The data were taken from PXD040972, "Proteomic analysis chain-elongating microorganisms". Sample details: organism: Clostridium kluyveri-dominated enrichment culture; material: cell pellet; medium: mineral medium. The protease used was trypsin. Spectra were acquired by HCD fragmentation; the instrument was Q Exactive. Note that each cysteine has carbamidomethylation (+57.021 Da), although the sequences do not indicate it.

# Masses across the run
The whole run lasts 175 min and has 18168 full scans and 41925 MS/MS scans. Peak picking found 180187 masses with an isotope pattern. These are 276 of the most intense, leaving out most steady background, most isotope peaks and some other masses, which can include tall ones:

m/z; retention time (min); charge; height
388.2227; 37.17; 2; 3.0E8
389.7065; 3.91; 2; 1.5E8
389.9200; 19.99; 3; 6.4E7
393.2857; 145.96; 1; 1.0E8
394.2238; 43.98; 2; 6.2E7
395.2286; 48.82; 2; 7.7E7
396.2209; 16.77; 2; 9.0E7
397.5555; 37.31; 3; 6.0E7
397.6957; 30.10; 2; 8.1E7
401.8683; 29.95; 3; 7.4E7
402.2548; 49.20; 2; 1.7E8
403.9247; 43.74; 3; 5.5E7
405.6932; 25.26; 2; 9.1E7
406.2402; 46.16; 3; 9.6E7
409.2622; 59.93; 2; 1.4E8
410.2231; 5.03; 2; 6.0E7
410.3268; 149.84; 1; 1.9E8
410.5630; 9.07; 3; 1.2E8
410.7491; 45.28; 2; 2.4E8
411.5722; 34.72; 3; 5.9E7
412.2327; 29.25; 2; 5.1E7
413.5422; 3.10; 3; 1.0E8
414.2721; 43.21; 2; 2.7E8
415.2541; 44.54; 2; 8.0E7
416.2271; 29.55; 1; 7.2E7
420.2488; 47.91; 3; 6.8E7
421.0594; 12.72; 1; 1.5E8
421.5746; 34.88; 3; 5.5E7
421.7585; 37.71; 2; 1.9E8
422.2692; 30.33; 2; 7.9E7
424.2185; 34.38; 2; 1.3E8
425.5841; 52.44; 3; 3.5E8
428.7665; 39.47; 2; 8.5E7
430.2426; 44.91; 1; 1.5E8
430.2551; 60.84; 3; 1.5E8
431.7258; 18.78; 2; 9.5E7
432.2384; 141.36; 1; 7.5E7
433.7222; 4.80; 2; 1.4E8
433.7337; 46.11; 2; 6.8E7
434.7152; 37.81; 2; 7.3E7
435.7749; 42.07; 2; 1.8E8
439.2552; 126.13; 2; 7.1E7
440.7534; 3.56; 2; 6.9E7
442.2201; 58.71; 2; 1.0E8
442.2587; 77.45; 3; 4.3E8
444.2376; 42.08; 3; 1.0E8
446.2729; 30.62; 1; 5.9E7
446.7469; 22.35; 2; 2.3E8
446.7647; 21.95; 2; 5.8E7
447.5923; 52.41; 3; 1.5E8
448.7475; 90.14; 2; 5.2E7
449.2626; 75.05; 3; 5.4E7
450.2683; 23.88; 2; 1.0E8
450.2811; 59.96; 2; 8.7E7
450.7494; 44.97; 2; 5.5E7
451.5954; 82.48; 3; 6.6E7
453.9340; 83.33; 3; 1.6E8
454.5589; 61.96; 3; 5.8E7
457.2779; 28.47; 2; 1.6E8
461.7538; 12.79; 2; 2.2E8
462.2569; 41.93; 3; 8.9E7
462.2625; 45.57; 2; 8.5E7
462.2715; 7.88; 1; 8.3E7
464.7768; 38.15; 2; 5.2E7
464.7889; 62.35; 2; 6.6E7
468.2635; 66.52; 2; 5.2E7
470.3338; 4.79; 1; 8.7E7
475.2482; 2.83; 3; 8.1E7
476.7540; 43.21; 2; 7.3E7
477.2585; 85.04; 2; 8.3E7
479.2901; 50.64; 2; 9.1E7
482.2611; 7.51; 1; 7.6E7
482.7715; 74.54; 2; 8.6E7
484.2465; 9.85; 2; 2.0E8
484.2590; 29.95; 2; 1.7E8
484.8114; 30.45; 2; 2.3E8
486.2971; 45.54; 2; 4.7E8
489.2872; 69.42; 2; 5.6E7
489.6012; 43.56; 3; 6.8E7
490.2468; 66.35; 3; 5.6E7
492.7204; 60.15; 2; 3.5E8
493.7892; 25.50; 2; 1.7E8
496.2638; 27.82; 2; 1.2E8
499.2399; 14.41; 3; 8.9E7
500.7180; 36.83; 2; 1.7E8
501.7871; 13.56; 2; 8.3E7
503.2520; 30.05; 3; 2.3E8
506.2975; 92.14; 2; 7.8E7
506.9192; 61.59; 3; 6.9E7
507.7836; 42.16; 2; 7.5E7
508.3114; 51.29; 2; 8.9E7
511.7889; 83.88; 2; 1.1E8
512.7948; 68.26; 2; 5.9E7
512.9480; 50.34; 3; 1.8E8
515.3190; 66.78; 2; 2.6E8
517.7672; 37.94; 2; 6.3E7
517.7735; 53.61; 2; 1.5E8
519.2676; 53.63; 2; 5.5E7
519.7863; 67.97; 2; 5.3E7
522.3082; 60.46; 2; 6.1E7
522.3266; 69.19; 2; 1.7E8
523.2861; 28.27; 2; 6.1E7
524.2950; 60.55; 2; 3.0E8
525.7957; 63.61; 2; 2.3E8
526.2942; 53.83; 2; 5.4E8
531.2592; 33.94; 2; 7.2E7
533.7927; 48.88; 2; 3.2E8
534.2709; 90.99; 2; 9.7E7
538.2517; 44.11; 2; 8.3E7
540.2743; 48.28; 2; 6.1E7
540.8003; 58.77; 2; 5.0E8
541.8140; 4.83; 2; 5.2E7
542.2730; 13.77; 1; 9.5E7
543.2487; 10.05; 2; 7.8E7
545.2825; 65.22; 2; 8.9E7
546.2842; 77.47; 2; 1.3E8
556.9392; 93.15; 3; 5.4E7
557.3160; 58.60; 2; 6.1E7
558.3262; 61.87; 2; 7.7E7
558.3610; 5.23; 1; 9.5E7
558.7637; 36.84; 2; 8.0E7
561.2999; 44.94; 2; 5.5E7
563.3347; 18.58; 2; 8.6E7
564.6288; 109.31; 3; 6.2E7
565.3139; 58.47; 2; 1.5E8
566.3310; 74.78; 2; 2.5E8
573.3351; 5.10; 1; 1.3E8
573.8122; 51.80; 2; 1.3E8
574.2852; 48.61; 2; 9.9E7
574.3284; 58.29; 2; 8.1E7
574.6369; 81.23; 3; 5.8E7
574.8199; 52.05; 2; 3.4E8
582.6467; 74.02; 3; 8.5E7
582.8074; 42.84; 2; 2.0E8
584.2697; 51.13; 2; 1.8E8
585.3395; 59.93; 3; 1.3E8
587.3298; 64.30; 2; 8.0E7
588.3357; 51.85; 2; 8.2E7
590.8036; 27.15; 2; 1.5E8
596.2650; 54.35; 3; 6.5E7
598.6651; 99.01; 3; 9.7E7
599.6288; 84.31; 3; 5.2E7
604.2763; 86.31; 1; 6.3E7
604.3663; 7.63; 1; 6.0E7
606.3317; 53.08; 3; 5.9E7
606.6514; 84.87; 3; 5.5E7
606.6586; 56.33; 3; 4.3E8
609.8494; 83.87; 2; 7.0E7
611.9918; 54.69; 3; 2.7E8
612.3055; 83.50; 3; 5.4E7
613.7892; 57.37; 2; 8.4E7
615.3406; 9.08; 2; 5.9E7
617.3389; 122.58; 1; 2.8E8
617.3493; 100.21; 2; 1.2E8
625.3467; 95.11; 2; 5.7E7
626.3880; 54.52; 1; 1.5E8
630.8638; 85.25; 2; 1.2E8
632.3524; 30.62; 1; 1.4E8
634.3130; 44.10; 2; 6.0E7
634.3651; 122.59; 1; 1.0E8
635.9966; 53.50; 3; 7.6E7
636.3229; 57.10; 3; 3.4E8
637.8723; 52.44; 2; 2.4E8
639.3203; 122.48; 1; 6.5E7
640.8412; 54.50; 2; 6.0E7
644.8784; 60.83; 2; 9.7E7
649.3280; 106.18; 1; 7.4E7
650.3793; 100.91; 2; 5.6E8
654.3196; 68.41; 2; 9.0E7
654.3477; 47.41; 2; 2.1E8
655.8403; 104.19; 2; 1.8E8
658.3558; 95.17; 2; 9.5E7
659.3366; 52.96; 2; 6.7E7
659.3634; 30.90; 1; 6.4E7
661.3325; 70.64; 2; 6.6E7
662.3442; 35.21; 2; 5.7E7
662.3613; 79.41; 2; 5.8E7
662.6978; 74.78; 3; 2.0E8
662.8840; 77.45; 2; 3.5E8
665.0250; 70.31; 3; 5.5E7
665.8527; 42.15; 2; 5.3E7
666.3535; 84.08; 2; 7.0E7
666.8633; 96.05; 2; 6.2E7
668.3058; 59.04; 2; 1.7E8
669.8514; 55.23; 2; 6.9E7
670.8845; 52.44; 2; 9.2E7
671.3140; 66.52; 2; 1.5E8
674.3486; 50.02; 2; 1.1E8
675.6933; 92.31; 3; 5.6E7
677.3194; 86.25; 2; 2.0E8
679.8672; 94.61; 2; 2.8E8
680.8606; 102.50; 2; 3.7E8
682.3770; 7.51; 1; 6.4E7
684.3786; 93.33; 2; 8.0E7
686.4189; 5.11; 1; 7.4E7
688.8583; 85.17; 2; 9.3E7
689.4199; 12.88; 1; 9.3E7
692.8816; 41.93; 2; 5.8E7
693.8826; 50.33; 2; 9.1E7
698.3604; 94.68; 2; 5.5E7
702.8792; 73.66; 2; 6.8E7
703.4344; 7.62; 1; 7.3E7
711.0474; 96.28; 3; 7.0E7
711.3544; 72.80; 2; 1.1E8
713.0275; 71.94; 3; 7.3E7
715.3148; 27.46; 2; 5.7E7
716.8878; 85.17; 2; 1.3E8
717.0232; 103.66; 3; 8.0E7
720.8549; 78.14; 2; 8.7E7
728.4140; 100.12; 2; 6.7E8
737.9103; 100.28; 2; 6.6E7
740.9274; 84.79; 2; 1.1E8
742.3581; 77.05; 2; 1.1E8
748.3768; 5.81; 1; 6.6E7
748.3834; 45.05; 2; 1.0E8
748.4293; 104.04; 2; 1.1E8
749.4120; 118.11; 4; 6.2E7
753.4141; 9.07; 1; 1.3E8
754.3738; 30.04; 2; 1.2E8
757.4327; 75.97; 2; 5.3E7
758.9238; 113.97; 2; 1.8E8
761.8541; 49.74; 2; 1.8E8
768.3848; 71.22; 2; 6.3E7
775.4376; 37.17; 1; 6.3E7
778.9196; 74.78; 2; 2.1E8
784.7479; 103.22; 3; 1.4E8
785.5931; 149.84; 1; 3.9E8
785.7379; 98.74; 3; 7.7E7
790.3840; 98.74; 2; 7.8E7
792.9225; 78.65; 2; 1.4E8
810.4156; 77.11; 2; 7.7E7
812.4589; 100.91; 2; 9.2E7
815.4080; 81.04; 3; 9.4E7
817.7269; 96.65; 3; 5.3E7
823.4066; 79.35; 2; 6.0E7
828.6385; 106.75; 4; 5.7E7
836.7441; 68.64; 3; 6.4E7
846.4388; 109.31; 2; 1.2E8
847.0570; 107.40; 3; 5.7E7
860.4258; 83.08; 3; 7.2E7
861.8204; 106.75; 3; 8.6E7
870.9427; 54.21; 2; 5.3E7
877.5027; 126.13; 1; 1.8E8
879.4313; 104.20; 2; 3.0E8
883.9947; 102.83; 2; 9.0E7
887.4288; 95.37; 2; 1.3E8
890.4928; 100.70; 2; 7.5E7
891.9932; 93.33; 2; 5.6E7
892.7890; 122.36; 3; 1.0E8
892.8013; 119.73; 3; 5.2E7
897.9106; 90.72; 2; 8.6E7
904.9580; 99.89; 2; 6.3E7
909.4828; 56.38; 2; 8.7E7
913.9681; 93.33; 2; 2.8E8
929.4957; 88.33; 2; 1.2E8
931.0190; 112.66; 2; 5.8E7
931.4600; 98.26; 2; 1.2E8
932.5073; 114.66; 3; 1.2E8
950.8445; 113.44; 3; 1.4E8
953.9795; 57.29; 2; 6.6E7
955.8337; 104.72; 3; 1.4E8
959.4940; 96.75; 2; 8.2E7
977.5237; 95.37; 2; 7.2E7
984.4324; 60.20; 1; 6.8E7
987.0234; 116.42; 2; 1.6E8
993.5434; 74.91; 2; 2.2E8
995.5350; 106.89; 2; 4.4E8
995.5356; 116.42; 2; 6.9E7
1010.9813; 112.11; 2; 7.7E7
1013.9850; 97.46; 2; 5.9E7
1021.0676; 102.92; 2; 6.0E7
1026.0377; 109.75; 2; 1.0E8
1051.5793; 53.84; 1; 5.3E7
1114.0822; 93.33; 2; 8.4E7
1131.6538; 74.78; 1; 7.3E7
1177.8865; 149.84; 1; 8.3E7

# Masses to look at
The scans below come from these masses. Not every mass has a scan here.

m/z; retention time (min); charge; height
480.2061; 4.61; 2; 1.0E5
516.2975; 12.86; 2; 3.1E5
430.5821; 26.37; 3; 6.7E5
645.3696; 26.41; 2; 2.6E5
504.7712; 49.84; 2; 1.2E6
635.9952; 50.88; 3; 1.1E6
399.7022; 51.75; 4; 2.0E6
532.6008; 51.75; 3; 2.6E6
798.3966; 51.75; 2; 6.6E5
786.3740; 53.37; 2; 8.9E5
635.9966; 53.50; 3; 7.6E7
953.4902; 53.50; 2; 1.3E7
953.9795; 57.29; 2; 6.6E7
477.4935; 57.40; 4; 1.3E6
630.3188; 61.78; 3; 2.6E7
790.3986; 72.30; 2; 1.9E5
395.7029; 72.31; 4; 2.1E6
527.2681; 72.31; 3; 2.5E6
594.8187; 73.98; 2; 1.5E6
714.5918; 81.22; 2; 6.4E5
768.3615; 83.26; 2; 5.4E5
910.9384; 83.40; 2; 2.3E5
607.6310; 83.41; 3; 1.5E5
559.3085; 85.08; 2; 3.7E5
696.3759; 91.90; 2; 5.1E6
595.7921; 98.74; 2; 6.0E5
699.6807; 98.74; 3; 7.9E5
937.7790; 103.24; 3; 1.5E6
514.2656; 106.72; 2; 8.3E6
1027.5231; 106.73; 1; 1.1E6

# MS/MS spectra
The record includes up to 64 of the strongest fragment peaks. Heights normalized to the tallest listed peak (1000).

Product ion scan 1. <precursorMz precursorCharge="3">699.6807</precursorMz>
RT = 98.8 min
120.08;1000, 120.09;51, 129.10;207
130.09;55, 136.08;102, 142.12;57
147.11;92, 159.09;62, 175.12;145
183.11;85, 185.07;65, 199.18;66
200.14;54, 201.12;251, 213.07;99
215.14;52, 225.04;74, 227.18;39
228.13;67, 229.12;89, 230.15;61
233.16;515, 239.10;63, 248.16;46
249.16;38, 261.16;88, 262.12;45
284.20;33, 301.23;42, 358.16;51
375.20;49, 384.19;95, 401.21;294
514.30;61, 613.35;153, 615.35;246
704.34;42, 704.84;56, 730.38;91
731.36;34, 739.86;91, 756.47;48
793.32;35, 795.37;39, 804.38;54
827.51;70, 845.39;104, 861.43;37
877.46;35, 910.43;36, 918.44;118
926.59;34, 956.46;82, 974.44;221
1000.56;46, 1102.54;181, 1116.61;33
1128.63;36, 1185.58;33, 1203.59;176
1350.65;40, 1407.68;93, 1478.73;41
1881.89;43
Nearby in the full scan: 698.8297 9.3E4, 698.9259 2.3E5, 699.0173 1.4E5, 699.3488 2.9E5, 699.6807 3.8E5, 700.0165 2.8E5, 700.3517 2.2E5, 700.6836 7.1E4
Labelled peaks: 147.11 y1, 261.16 y2, 375.20 y3, 1102.54 y10, 1407.68 y13, 704.34 y13²⁺, 1478.73 y14, 739.86 y14²⁺, 910.43 y17²⁺, 861.43 b16²⁺, 918.44 b17²⁺, 129.10 y1-H2O, 130.09 y1-NH3, 249.16 a2, 136.08 Imm-Y, 704.84 y13²⁺+i
Top hit: YLEVLASM[Oxidation]ASKPAENTNNK at M+1
Confidence in the match: low

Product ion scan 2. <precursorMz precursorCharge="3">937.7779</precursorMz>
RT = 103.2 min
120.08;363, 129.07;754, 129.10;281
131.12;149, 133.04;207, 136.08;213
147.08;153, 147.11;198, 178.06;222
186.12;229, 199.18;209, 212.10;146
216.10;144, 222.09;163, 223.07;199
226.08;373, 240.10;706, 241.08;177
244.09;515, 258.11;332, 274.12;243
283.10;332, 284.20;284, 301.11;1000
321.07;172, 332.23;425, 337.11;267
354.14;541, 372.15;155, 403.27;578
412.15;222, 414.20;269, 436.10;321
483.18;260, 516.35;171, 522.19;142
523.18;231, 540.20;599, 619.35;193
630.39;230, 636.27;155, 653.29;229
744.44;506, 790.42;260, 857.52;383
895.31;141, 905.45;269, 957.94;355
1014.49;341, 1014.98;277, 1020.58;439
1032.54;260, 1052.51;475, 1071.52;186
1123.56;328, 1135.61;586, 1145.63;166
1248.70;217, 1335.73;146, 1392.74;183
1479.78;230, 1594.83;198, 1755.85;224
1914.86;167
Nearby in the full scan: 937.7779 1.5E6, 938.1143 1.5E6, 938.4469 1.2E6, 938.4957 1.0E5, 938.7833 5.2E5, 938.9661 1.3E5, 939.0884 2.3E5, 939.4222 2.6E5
Labelled peaks: 147.11 y1, 332.23 y3, 403.27 y4, 516.35 y5, 630.39 y6, 744.44 y7, 857.52 y8, 1020.58 y9, 1135.61 y10, 1248.70 y11, 1335.73 y12, 1392.74 y13, 1479.78 y14, 1914.86 y17, 957.94 y17²⁺, 1014.49 y18²⁺, 258.11 b2, 372.15 b3, 129.10 y1-H2O, 240.10 b2-H2O, 241.08 b2-NH3, 354.14 b3-H2O, 483.18 b4-H2O, 540.20 b5-H2O, 653.29 b6-H2O, 129.07 internal-AG, 186.12 internal-GK, 216.10 internal-NE-CO, 226.08 internal-NE-H2O, 244.09 internal-NE, 274.12 internal-IC, 283.10 internal-NEG-H2O, 284.20 internal-GLI, 301.11 internal-NEG, 321.07 internal-CC, 414.20 internal-NEGL, 436.10 internal-CCD, 133.04 Imm-C(cam), 136.08 Imm-Y
Top hit: EQNEGLIICCDSGSIDYLNNLAGKK
Confidence in the match: high

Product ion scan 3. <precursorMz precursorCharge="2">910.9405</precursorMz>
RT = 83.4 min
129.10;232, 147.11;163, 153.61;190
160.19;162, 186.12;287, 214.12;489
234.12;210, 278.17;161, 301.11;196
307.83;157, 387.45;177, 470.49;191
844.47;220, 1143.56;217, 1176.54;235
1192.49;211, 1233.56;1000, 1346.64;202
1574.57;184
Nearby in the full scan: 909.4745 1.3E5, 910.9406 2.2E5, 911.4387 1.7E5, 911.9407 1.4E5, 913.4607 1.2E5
Labelled peaks: 844.47 y8, 1176.54 y11, 1233.56 y12, 1346.64 y13, 214.12 b2, 186.12 a2
Top hit: NVNFIGGCN[Deamidated]GNLQGISR
Confidence in the match: fairly high

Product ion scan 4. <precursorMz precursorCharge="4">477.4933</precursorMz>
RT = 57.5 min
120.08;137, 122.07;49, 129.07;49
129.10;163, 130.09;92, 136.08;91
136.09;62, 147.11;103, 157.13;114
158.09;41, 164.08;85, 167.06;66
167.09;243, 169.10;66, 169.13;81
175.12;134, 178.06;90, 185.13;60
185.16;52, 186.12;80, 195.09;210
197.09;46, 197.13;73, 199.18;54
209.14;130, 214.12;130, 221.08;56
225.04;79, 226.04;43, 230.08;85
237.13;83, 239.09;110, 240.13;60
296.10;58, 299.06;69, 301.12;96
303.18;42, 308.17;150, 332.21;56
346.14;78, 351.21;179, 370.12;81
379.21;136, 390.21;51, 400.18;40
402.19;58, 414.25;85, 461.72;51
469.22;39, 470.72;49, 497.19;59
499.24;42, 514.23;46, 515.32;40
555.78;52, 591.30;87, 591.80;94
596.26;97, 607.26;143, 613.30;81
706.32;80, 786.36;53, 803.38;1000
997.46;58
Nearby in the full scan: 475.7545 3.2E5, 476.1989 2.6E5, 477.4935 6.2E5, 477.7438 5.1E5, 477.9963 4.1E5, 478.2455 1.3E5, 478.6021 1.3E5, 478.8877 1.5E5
Labelled peaks: 175.12 y1, 303.18 y3, 390.21 y4, 607.26 y6, 706.32 y7, 803.38 y8, 402.19 y8²⁺, 470.72 y9²⁺, 997.46 y10, 499.24 y10²⁺, 555.78 y11²⁺, 591.30 y12²⁺, 214.12 b2, 613.30 b7, 158.09 y1-NH3, 786.36 y8-NH3, 461.72 y9-H2O²⁺, 197.09 b2-NH3, 596.26 b7-NH3, 186.12 a2, 230.08 internal-N[Deamidated]GG, 301.12 internal-N[Deamidated]GGA, 308.17 internal-LGH, 379.21 internal-ALGH, 591.80 y12²⁺+i
Top hit: VNVN[Deamidated]GGAIALGHPVGCSGAR
Confidence in the match: fairly high

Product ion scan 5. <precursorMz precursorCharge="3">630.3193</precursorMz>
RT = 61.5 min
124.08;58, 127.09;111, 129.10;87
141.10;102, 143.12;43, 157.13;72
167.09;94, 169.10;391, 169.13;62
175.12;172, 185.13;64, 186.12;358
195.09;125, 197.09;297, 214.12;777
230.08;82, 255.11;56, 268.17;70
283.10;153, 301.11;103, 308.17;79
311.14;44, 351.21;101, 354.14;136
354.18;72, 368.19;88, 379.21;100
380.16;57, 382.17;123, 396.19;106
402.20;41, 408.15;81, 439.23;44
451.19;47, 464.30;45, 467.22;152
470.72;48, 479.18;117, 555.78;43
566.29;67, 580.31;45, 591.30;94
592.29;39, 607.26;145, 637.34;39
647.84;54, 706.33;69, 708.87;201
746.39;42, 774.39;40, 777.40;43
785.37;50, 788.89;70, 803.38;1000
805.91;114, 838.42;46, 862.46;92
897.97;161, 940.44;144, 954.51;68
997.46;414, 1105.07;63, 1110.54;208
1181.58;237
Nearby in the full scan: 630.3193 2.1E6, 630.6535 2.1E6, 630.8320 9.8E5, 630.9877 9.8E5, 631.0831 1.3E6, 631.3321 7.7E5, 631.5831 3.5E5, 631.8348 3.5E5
Relative to scan 4, the neutral mass is about 18.01 Da lighter. Shared peaks include that scan's y6, y7, y8, y8²⁺, y9²⁺, y10, y11²⁺ and y12²⁺.
Labelled peaks: 175.12 y1, 607.26 y6, 706.33 y7, 803.38 y8, 402.20 y8²⁺, 940.44 y9, 470.72 y9²⁺, 997.46 y10, 1110.54 y11, 555.78 y11²⁺, 1181.58 y12, 591.30 y12²⁺, 788.89 y17²⁺, 838.42 y18²⁺, 214.12 b2, 467.22 b5, 785.37 y8-H2O, 197.09 b2-NH3, 186.12 a2, 439.23 a5, 157.13 internal-AI-CO, 167.09 internal-GH-CO, 185.13 internal-AI, 195.09 internal-GH, 283.10 internal-N[Ammonia-loss]GGA, 308.17 internal-LGH, 311.14 internal-NVN[Ammonia-loss], 379.21 internal-ALGH
Top hit: VNVN[Ammonia-loss]GGAIALGHPVGCSGAR
Confidence in the match: medium

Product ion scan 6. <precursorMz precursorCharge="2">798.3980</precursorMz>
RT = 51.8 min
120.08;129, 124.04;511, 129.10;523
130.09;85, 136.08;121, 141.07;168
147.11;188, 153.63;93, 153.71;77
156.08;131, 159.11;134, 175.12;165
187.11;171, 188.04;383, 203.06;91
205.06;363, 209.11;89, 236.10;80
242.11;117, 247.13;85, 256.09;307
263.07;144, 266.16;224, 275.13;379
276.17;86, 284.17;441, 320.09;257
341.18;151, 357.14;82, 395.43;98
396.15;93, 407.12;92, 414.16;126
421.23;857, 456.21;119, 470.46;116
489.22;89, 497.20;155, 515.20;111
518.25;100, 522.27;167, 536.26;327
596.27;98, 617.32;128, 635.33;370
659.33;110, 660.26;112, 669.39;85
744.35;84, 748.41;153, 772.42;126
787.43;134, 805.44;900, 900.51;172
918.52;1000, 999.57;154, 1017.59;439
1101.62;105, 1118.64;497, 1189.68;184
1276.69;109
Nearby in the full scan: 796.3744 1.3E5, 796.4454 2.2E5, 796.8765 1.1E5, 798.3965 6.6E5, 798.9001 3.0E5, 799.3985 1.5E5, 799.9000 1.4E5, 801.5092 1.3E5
Labelled peaks: 147.11 y1, 284.17 y2, 421.23 y3, 536.26 y4, 635.33 y5, 748.41 y6, 805.44 y7, 918.52 y8, 1017.59 y9, 1118.64 y10, 1189.68 y11, 205.06 b2, 320.09 b3, 407.12 b4, 129.10 y1-H2O, 130.09 y1-NH3, 266.16 y2-H2O, 518.25 y4-H2O, 617.32 y5-H2O, 787.43 y7-H2O, 900.51 y8-H2O, 999.57 y9-H2O, 1101.62 y10-NH3, 141.07 b2-CH4SO, 256.09 b3-CH4SO, 414.16 b5-CH4SO, 660.26 b7-H2O, 203.06 internal-DS, 247.13 internal-HH-CO, 263.07 internal-M[Oxidation]D, 275.13 internal-HH, 489.22 internal-VDHH
Top hit: GM[Oxidation]DSATVLGIVDHHK
Confidence in the match: high

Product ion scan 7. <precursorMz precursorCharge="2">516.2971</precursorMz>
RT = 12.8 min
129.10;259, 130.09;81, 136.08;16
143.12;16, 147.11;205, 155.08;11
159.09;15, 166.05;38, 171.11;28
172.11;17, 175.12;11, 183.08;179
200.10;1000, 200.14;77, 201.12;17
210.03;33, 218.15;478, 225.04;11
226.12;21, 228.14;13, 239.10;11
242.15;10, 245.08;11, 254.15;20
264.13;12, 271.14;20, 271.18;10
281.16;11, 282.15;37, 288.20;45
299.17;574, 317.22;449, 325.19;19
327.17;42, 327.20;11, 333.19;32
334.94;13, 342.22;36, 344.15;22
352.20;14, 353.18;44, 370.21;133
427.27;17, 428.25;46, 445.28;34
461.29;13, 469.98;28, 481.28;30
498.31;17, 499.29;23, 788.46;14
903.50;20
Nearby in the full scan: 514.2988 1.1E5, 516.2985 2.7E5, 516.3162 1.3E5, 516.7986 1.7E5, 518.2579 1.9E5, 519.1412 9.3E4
Labelled peaks: 147.11 y1, 333.19 y2, 461.29 y3, 788.46 y6, 903.50 y7, 129.10 y1-H2O, 130.09 y1-NH3, 226.12 b2-H2O, 159.09 Imm-W
Top hit: KDEVVKWK
Confidence in the match: fairly high

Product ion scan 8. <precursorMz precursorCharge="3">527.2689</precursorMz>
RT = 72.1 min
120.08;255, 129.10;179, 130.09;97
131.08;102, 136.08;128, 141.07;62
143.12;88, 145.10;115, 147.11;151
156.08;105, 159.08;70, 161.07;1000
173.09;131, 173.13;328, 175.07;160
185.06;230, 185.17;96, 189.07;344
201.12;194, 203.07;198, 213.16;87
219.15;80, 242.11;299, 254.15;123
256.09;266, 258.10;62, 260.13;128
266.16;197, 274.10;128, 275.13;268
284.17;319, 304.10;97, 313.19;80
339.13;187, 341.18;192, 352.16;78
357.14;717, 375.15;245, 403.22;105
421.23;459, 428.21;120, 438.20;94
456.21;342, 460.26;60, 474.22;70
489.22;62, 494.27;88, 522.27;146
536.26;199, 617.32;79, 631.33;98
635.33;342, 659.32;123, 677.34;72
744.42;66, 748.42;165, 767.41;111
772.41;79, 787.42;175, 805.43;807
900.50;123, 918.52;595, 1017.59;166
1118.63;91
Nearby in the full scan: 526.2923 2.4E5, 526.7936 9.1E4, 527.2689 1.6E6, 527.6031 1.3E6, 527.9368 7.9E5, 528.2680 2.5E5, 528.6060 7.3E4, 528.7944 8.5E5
Relative to scan 6, this peptide measures about 16.00 Da lighter. Shared peaks include that scan's y3, y4, y5, y6, y7, y8, y9 and y10. Moved by the same mass: scan 6's b2 to 189.07, b3 to 304.10.
Labelled peaks: 147.11 y1, 284.17 y2, 421.23 y3, 536.26 y4, 635.33 y5, 748.42 y6, 805.43 y7, 403.22 y7²⁺, 918.52 y8, 1017.59 y9, 1118.63 y10, 189.07 b2, 304.10 b3, 129.10 y1-H2O, 130.09 y1-NH3, 266.16 y2-H2O, 617.32 y5-H2O, 787.42 y7-H2O, 900.50 y8-H2O, 161.07 a2, 131.08 internal-SA-CO, 141.07 internal-SA-H2O, 145.10 internal-AT-CO, 159.08 internal-SA, 173.09 internal-AT, 173.13 internal-TV-CO, 175.07 internal-DS-CO, 185.06 internal-DS-H2O, 185.17 internal-VL-CO, 201.12 internal-TV, 203.07 internal-DS, 213.16 internal-VL, 242.11 internal-SAT-H2O, 256.09 internal-DSA-H2O, 260.13 internal-SAT, 274.10 internal-DSA, 275.13 internal-HH, 352.16 internal-VDH, 375.15 internal-DSAT, 489.22 internal-VDHH
Top hit: GMDSATVLGIVDHHK
Confidence in the match: high

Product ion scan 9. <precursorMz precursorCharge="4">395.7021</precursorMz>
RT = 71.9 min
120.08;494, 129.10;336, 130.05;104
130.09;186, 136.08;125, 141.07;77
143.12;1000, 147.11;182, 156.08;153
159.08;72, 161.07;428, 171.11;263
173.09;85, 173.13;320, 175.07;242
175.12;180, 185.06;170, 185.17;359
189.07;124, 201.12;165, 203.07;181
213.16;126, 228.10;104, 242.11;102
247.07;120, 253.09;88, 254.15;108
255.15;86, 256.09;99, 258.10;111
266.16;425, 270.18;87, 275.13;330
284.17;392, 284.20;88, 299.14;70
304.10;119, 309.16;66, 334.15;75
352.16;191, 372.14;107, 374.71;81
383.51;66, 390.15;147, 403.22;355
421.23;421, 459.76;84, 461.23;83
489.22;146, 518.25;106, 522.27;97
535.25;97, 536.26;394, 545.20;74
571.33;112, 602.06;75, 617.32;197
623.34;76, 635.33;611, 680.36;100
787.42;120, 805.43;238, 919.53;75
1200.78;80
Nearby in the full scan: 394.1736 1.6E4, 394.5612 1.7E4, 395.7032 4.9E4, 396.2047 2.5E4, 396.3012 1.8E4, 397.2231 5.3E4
Same neutral mass as scan 8, at another charge and at about the same time. Shared peaks include that scan's b3, y1, y2, y3, y4, y5, y7 and y7²⁺.
Labelled peaks: 147.11 y1, 284.17 y2, 421.23 y3, 536.26 y4, 635.33 y5, 374.71 y6²⁺, 805.43 y7, 403.22 y7²⁺, 459.76 y8²⁺, 189.07 b2, 304.10 b3, 129.10 y1-H2O, 130.09 y1-NH3, 266.16 y2-H2O, 518.25 y4-H2O, 617.32 y5-H2O, 309.16 y5-H2O²⁺, 787.42 y7-H2O, 545.20 b6-H2O, 161.07 a2, 270.18 internal-VLG, 284.20 internal-LGI, 352.16 internal-VDH, 390.15 internal-DHH, 489.22 internal-VDHH
Top hit: GMDSATVLGIVDHHK
Confidence in the match: high

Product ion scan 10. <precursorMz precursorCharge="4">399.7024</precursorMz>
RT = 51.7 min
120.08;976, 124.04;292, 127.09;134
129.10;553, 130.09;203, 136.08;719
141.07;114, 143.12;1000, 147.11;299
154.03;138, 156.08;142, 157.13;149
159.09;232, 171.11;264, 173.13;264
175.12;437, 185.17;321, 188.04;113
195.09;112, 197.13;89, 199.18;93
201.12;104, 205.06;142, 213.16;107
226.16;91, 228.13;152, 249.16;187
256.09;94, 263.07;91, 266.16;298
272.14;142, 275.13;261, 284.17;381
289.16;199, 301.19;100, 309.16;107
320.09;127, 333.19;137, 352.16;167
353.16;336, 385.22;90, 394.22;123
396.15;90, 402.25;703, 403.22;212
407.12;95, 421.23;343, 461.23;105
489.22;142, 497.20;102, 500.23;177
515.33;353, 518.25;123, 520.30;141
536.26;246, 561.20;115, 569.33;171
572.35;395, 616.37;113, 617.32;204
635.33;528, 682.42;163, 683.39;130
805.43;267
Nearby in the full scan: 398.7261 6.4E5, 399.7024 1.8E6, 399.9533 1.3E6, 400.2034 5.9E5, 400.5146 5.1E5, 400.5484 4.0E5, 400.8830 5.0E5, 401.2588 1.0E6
Same neutral mass as scan 6, at another charge and at about the same time. The peaks in common include that scan's b3, b4, y1, y2, y3, y4, y5 and y7.
Labelled peaks: 147.11 y1, 284.17 y2, 421.23 y3, 536.26 y4, 635.33 y5, 805.43 y7, 403.22 y7²⁺, 205.06 b2, 320.09 b3, 407.12 b4, 129.10 y1-H2O, 130.09 y1-NH3, 266.16 y2-H2O, 518.25 y4-H2O, 617.32 y5-H2O, 309.16 y5-H2O²⁺, 394.22 y7-H2O²⁺, 141.07 b2-CH4SO, 256.09 b3-CH4SO, 561.20 b6-H2O, 352.16 internal-VDH, 489.22 internal-VDHH
Top hit: GM[Oxidation]DSATVLGIVDHHK
Confidence in the match: high

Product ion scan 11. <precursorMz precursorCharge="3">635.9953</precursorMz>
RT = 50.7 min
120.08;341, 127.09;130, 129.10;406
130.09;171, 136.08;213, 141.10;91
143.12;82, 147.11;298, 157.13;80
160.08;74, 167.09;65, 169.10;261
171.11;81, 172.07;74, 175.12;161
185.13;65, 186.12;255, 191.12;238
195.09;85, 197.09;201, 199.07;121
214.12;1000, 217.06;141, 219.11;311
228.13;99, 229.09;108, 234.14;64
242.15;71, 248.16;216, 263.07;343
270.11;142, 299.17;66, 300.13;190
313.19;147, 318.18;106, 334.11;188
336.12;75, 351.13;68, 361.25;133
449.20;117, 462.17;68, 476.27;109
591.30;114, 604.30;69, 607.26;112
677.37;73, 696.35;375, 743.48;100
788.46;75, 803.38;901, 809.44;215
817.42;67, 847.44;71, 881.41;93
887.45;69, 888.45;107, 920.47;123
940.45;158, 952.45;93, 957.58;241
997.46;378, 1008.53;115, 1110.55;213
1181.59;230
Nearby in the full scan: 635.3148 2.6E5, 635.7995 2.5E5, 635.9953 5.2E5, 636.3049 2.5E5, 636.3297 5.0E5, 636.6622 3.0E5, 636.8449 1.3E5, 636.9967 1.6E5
Compared with scan 4, the neutral mass is about 0.98 Da lighter. The peaks in common include scan 4's b2, y1, y6, y8, y10 and y12²⁺.
Labelled peaks: 175.12 y1, 607.26 y6, 803.38 y8, 940.45 y9, 997.46 y10, 1110.55 y11, 1181.59 y12, 591.30 y12²⁺, 214.12 b2, 313.19 b3, 197.09 b2-NH3, 186.12 a2, 229.09 internal-NGG, 242.15 internal-GAI, 299.17 internal-GGAI, 300.13 internal-NGGA
Top hit: VNVNGGAIALGHPVGCSGAR
Confidence in the match: fairly high

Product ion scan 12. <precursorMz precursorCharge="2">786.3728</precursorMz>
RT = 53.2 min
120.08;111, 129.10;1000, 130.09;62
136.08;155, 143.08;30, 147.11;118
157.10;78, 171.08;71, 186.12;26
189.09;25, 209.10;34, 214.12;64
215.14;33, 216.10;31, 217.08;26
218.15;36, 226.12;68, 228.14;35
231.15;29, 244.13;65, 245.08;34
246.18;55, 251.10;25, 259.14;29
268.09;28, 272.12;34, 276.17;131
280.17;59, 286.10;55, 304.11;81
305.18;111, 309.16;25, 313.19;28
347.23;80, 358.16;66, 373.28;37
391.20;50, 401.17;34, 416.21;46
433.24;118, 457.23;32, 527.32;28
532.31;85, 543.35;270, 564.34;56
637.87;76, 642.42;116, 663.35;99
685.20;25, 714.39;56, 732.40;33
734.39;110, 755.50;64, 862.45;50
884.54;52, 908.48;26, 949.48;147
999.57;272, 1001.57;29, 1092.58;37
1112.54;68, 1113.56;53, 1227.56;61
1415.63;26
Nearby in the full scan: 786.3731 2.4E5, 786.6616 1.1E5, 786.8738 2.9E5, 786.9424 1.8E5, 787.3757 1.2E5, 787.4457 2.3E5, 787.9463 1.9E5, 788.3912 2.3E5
Labelled peaks: 147.11 y1, 218.15 y2, 305.18 y3, 433.24 y4, 532.31 y5, 663.35 y6, 734.39 y7, 862.45 y8, 949.48 y9, 1112.54 y10, 1227.56 y11, 157.10 b2, 244.13 b3, 130.09 y1-NH3, 416.21 y4-NH3, 226.12 b3-H2O, 129.10 a2, 171.08 internal-ST-H2O, 189.09 internal-ST, 216.10 internal-SQ, 217.08 internal-TD, 228.14 internal-VQ, 251.10 internal-YS, 286.10 internal-STD-H2O, 304.11 internal-STD, 136.08 Imm-Y
Top hit: GVSTDYSQAMVQSAK
Confidence in the match: high

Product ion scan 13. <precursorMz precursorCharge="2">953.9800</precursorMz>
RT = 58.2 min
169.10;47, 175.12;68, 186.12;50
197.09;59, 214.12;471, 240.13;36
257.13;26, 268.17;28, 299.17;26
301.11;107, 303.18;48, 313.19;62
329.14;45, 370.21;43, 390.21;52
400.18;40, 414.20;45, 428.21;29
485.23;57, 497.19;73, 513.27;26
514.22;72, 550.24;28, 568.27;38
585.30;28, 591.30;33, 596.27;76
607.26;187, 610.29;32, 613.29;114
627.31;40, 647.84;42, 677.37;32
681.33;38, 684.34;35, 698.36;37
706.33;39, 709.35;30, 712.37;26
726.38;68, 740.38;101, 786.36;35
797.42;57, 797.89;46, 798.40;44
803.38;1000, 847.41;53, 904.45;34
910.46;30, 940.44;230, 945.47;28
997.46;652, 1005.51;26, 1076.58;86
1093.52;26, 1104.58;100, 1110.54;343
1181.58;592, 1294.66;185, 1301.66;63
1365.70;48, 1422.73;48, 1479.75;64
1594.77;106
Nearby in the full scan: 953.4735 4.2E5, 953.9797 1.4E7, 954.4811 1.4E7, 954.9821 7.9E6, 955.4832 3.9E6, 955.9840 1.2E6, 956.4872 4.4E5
Same neutral mass as scan 4, in a different charge state. Shared peaks include scan 4's y1, y3, y4, y6, y7, y8, y10 and y12²⁺.
Labelled peaks: 175.12 y1, 303.18 y3, 390.21 y4, 550.24 y5, 607.26 y6, 706.33 y7, 803.38 y8, 940.44 y9, 997.46 y10, 1110.54 y11, 1181.58 y12, 591.30 y12²⁺, 1294.66 y13, 647.84 y13²⁺, 1365.70 y14, 1422.73 y15, 1479.75 y16, 740.38 y16²⁺, 1594.77 y17, 797.89 y17²⁺, 847.41 y18²⁺, 904.45 y19²⁺, 214.12 b2, 313.19 b3, 428.21 b4, 485.23 b5, 613.29 b7, 726.38 b8, 797.42 b9, 1104.58 b12, 786.36 y8-NH3, 1093.52 y11-NH3, 197.09 b2-NH3, 596.27 b7-NH3, 709.35 b8-NH3, 186.12 a2, 585.30 a7, 1076.58 a12, 945.47 precursor-NH3²⁺, 299.17 internal-GGAI, 301.11 internal-N[Deamidated]GGA, 329.14 internal-NVN[Deamidated]
Top hit: VNVN[Deamidated]GGAIALGHPVGCSGAR
Confidence in the match: high

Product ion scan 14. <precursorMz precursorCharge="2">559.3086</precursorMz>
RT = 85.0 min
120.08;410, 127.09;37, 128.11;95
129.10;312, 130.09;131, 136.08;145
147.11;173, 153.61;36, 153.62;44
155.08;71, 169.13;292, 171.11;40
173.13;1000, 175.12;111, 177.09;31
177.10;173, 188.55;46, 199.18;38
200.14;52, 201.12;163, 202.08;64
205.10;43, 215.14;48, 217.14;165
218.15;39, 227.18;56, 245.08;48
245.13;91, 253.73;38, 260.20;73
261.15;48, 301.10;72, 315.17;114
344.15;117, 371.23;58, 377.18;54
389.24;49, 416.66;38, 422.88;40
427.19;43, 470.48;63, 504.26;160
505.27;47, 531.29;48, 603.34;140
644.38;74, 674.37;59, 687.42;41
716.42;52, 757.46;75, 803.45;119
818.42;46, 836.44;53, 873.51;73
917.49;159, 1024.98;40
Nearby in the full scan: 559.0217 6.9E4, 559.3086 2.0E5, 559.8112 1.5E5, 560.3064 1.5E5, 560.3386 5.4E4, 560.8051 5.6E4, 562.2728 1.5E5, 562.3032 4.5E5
Labelled peaks: 147.11 y1, 260.20 y2, 389.24 y3, 504.26 y4, 603.34 y5, 716.42 y6, 803.45 y7, 917.49 y8, 201.12 b2, 315.17 b3, 129.10 y1-H2O, 130.09 y1-NH3, 371.23 y3-H2O, 173.13 a2, 202.08 internal-NS, 245.08 internal-DE, 344.15 internal-VDE
Top hit: SINSLVDELK
Confidence in the match: high

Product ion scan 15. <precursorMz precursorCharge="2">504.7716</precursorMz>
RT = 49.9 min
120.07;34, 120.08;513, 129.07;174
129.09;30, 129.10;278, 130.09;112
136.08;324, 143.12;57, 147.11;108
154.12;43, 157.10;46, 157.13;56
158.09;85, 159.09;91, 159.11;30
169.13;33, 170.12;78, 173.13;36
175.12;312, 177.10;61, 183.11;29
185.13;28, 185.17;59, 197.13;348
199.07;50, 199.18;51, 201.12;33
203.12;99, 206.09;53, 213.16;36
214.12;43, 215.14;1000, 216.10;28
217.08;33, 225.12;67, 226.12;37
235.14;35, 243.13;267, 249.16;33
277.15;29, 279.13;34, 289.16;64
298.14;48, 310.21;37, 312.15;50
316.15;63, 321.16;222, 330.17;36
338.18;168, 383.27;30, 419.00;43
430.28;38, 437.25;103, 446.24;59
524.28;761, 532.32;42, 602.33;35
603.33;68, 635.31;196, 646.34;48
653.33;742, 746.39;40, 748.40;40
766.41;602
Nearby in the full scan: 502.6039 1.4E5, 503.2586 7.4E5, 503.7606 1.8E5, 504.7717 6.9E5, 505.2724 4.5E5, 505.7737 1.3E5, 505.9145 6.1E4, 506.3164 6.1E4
Labelled peaks: 175.12 y1, 338.18 y2, 437.25 y3, 524.28 y4, 653.33 y5, 766.41 y6, 243.13 b2, 158.09 y1-NH3, 321.16 y2-NH3, 635.31 y5-H2O, 748.40 y6-H2O, 225.12 b2-H2O, 215.14 a2, 199.07 internal-ES-H2O, 217.08 internal-ES, 298.14 internal-ESV-H2O, 312.15 internal-IES-H2O, 316.15 internal-ESV, 330.17 internal-IES, 136.08 Imm-Y
Top hit: EIIESVYR
Confidence in the match: high

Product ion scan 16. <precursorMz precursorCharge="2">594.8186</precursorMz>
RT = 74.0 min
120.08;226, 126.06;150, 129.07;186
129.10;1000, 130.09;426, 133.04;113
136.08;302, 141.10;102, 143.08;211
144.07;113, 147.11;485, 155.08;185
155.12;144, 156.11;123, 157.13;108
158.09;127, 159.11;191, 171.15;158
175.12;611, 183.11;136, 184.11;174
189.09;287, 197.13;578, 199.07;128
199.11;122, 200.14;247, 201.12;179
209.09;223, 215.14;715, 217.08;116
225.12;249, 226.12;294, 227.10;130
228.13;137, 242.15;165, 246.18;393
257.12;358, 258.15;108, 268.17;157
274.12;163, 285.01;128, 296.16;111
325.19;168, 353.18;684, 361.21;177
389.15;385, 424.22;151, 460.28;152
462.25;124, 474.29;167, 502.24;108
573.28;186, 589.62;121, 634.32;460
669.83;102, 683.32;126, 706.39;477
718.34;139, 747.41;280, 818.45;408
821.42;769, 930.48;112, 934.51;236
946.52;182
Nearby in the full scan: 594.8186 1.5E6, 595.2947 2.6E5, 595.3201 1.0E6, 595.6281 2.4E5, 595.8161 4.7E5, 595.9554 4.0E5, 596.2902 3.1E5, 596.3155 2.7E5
Labelled peaks: 147.11 y1, 246.18 y2, 361.21 y3, 474.29 y4, 634.32 y5, 747.41 y6, 818.45 y7, 129.10 y1-H2O, 130.09 y1-NH3, 225.12 b2-H2O, 353.18 b3-H2O, 424.22 b4-H2O, 215.14 a2, 389.15 internal-CLD, 502.24 internal-LCLD, 133.04 Imm-C(cam)
Top hit: ELQALCLDVK
Confidence in the match: high

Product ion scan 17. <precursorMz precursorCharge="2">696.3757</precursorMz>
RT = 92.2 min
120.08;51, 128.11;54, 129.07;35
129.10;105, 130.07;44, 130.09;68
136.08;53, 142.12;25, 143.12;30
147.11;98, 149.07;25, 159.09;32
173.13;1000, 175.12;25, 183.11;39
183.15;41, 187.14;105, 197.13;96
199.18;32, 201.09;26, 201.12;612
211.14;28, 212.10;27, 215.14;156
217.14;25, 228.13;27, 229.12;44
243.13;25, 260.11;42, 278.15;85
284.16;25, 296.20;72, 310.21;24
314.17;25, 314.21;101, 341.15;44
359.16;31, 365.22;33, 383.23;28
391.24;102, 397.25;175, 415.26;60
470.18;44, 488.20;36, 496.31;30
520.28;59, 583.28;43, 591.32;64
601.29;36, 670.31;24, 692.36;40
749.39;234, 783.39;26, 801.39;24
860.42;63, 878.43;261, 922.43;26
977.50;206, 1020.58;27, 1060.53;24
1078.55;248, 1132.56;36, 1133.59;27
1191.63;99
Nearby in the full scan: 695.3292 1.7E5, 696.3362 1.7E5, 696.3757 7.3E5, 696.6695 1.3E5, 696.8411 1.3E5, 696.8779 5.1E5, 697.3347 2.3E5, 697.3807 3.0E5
Labelled peaks: 147.11 y1, 278.15 y2, 391.24 y3, 520.28 y4, 591.32 y5, 692.36 y6, 749.39 y7, 878.43 y8, 977.50 y9, 1078.55 y10, 1191.63 y11, 201.12 b2, 314.21 b3, 415.26 b4, 129.10 y1-H2O, 130.09 y1-NH3, 860.42 y8-H2O, 1060.53 y10-H2O, 183.11 b2-H2O, 296.20 b3-H2O, 397.25 b4-H2O, 496.31 b5-H2O, 173.13 a2, 187.14 internal-LT-CO, 197.13 internal-LT-H2O, 201.09 internal-AE, 215.14 internal-LT, 229.12 internal-VE, 243.13 internal-EL, 314.17 internal-AEL, 359.16 internal-EGTA
Top hit: SILTVEGTAELMK
Confidence in the match: high

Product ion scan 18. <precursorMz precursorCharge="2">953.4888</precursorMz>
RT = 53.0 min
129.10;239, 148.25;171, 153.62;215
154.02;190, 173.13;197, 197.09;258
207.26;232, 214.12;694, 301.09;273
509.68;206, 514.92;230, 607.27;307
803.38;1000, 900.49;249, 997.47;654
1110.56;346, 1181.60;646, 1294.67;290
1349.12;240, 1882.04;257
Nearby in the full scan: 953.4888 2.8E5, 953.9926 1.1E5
The same neutral mass as scan 11, at another charge, but 2 min later. The peaks in common include that scan's b2, y6, y8, y10, y11 and y12.
Labelled peaks: 607.27 y6, 803.38 y8, 997.47 y10, 1110.56 y11, 1181.60 y12, 1294.67 y13, 214.12 b2, 197.09 b2-NH3
Top hit: VNVNGGAIALGHPVGCSGAR
Confidence in the match: fairly high

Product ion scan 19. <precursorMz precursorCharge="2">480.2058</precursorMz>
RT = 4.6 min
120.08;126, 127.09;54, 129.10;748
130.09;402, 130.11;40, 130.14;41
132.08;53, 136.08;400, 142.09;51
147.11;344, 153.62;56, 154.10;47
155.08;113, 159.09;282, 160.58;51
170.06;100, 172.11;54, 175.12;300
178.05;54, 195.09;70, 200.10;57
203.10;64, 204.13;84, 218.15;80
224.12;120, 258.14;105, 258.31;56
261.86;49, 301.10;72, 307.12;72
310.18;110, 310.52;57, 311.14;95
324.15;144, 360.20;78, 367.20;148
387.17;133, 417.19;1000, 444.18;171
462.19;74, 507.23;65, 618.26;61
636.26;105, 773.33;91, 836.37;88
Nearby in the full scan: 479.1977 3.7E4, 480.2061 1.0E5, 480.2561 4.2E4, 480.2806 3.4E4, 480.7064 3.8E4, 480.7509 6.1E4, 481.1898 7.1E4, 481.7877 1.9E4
Labelled peaks: 147.11 y1, 507.23 y4, 636.26 y5, 773.33 y6, 387.17 y6²⁺, 324.15 b2, 129.10 y1-H2O, 130.09 y1-NH3, 258.14 y2-H2O, 618.26 y5-H2O, 159.09 Imm-W
Top hit: WHEACEK
Confidence in the match: high

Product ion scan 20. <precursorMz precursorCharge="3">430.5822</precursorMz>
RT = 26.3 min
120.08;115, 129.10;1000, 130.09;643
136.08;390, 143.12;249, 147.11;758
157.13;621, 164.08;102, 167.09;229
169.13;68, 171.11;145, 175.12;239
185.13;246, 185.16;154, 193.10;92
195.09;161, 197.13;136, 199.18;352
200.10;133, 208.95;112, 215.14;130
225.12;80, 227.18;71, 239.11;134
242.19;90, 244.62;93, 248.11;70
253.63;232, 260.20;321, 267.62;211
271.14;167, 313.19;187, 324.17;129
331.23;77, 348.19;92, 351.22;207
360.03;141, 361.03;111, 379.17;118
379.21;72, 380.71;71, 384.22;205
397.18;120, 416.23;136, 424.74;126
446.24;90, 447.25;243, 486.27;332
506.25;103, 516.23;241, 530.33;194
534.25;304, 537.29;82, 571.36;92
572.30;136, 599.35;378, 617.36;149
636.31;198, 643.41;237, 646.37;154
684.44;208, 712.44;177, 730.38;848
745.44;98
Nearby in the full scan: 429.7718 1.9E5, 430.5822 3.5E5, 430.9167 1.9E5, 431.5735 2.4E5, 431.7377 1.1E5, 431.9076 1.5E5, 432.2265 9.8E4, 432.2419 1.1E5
Labelled peaks: 147.11 y1, 260.20 y2, 331.23 y3, 530.33 y5, 643.41 y6, 351.22 y10³⁺, 239.11 b2, 397.18 b4, 534.25 b5, 267.62 b5²⁺, 324.17 b6²⁺, 380.71 b7²⁺, 416.23 b8²⁺, 129.10 y1-H2O, 130.09 y1-NH3, 242.19 y2-H2O, 379.17 b4-H2O, 516.23 b5-H2O, 506.25 a5, 271.14 internal-AQA, 313.19 internal-LAQ, 384.22 internal-LAQA
Top hit: HTASHILAQAIK
Confidence in the match: high

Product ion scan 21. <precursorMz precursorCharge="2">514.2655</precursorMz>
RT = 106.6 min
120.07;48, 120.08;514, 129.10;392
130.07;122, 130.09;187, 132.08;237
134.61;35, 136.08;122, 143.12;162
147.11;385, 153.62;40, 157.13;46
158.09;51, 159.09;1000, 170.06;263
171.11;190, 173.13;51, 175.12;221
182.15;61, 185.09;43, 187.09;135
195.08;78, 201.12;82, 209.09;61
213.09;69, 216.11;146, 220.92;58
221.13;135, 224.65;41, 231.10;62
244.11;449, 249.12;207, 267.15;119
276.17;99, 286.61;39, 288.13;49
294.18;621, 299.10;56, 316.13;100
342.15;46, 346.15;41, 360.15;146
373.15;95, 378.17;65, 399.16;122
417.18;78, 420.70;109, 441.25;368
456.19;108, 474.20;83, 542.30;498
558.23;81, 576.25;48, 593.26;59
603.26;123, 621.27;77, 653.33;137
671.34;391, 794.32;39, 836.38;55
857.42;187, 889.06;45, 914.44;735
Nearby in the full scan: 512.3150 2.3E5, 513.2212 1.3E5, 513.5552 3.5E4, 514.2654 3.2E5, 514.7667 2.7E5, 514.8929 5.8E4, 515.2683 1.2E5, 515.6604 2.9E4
Labelled peaks: 147.11 y1, 294.18 y2, 441.25 y3, 542.30 y4, 671.34 y5, 857.42 y6, 914.44 y7, 171.11 b2, 129.10 y1-H2O, 130.09 y1-NH3, 276.17 y2-H2O, 653.33 y5-H2O, 420.70 y6-NH3²⁺, 143.12 a2, 213.09 internal-ET-H2O, 216.11 internal-GW-CO, 221.13 internal-TF-CO, 231.10 internal-ET, 244.11 internal-GW, 249.12 internal-TF, 288.13 internal-WE-CO, 316.13 internal-WE, 360.15 internal-ETF-H2O, 373.15 internal-GWE, 378.17 internal-ETF, 399.16 internal-WET-H2O, 417.18 internal-WET, 474.20 internal-GWET, 120.08 Imm-F, 159.09 Imm-W
Top hit: IGWETFFK
Confidence in the match: high

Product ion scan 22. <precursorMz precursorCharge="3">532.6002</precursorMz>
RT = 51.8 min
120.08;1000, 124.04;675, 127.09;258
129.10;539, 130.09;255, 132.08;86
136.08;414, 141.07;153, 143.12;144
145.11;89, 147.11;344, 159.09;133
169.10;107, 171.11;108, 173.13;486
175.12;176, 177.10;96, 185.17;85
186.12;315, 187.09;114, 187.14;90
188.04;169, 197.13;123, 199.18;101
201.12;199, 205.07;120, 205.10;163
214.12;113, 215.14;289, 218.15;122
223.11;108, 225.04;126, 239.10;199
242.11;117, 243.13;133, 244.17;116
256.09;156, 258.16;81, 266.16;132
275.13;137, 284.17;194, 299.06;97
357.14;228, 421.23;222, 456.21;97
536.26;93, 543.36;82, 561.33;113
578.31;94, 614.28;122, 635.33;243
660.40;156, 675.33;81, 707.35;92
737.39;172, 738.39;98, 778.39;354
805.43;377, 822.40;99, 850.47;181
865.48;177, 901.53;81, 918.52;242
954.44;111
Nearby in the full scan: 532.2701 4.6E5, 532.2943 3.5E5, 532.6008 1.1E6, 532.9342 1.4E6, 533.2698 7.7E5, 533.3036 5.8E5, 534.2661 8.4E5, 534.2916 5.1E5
Same neutral mass as scan 10, at another charge and at about the same time. The peaks in common include that scan's b2, y1, y2, y3, y4, y5 and y7.
Labelled peaks: 147.11 y1, 284.17 y2, 421.23 y3, 536.26 y4, 635.33 y5, 805.43 y7, 918.52 y8, 205.07 b2, 129.10 y1-H2O, 130.09 y1-NH3, 266.16 y2-H2O, 141.07 b2-CH4SO, 256.09 b3-CH4SO, 614.28 b7-CH4SO
Top hit: GM[Oxidation]DSATVLGIVDHHK
Confidence in the match: high

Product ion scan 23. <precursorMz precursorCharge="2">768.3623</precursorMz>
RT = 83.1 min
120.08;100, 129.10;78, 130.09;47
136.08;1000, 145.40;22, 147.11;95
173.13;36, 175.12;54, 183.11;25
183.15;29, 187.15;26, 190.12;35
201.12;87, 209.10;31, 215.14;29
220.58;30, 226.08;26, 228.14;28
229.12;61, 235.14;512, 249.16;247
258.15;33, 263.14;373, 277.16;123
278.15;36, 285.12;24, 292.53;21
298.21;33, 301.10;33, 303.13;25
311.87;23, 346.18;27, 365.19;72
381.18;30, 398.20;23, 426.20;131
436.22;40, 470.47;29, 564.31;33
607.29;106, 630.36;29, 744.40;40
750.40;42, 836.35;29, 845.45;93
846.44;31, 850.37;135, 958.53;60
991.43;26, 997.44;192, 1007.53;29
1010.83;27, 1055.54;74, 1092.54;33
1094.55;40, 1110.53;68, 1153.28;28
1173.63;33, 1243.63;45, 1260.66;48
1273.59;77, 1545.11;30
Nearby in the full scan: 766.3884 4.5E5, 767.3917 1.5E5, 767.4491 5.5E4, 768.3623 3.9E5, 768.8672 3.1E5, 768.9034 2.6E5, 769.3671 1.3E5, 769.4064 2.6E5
Labelled peaks: 147.11 y1, 278.15 y2, 365.19 y3, 436.22 y4, 607.29 y6, 850.37 y8, 997.44 y9, 1110.53 y10, 1273.59 y11, 263.14 b2, 426.20 b3, 129.10 y1-H2O, 130.09 y1-NH3, 235.14 a2, 398.20 a3, 249.16 internal-YL-CO, 277.16 internal-YL, 120.08 Imm-F, 136.08 Imm-Y
Top hit: YVYLFNEGNASMK
Confidence in the match: high

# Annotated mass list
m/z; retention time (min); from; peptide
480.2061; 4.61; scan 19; WHEACEK
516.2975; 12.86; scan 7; KDEVVKWK
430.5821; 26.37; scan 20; HTASHILAQAIK
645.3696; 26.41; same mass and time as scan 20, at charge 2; HTASHILAQAIK
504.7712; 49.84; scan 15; EIIESVYR
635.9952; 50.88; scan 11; VNVNGGAIALGHPVGCSGAR
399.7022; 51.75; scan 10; GM[Oxidation]DSATVLGIVDHHK
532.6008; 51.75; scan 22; GM[Oxidation]DSATVLGIVDHHK
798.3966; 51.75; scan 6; GM[Oxidation]DSATVLGIVDHHK
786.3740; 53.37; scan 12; GVSTDYSQAMVQSAK
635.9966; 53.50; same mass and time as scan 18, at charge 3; VNVNGGAIALGHPVGCSGAR
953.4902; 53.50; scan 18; VNVNGGAIALGHPVGCSGAR
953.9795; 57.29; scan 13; VNVN[Deamidated]GGAIALGHPVGCSGAR
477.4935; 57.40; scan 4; VNVN[Deamidated]GGAIALGHPVGCSGAR
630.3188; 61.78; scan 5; VNVN[Ammonia-loss]GGAIALGHPVGCSGAR (uncertain)
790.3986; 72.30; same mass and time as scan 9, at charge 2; GMDSATVLGIVDHHK
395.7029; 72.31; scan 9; GMDSATVLGIVDHHK
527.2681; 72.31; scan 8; GMDSATVLGIVDHHK
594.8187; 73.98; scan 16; ELQALCLDVK
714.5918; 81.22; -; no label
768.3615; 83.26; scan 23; YVYLFNEGNASMK
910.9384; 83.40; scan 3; NVNFIGGCN[Deamidated]GNLQGISR
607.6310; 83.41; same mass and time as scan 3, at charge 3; NVNFIGGCN[Deamidated]GNLQGISR
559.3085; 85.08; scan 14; SINSLVDELK
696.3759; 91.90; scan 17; SILTVEGTAELMK
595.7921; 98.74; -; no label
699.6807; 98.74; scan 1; YLEVLASM[Oxidation]ASKPAENTNNK at M+1 (uncertain)
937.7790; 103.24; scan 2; EQNEGLIICCDSGSIDYLNNLAGKK
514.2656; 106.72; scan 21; IGWETFFK
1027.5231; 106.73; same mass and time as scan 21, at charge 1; IGWETFFK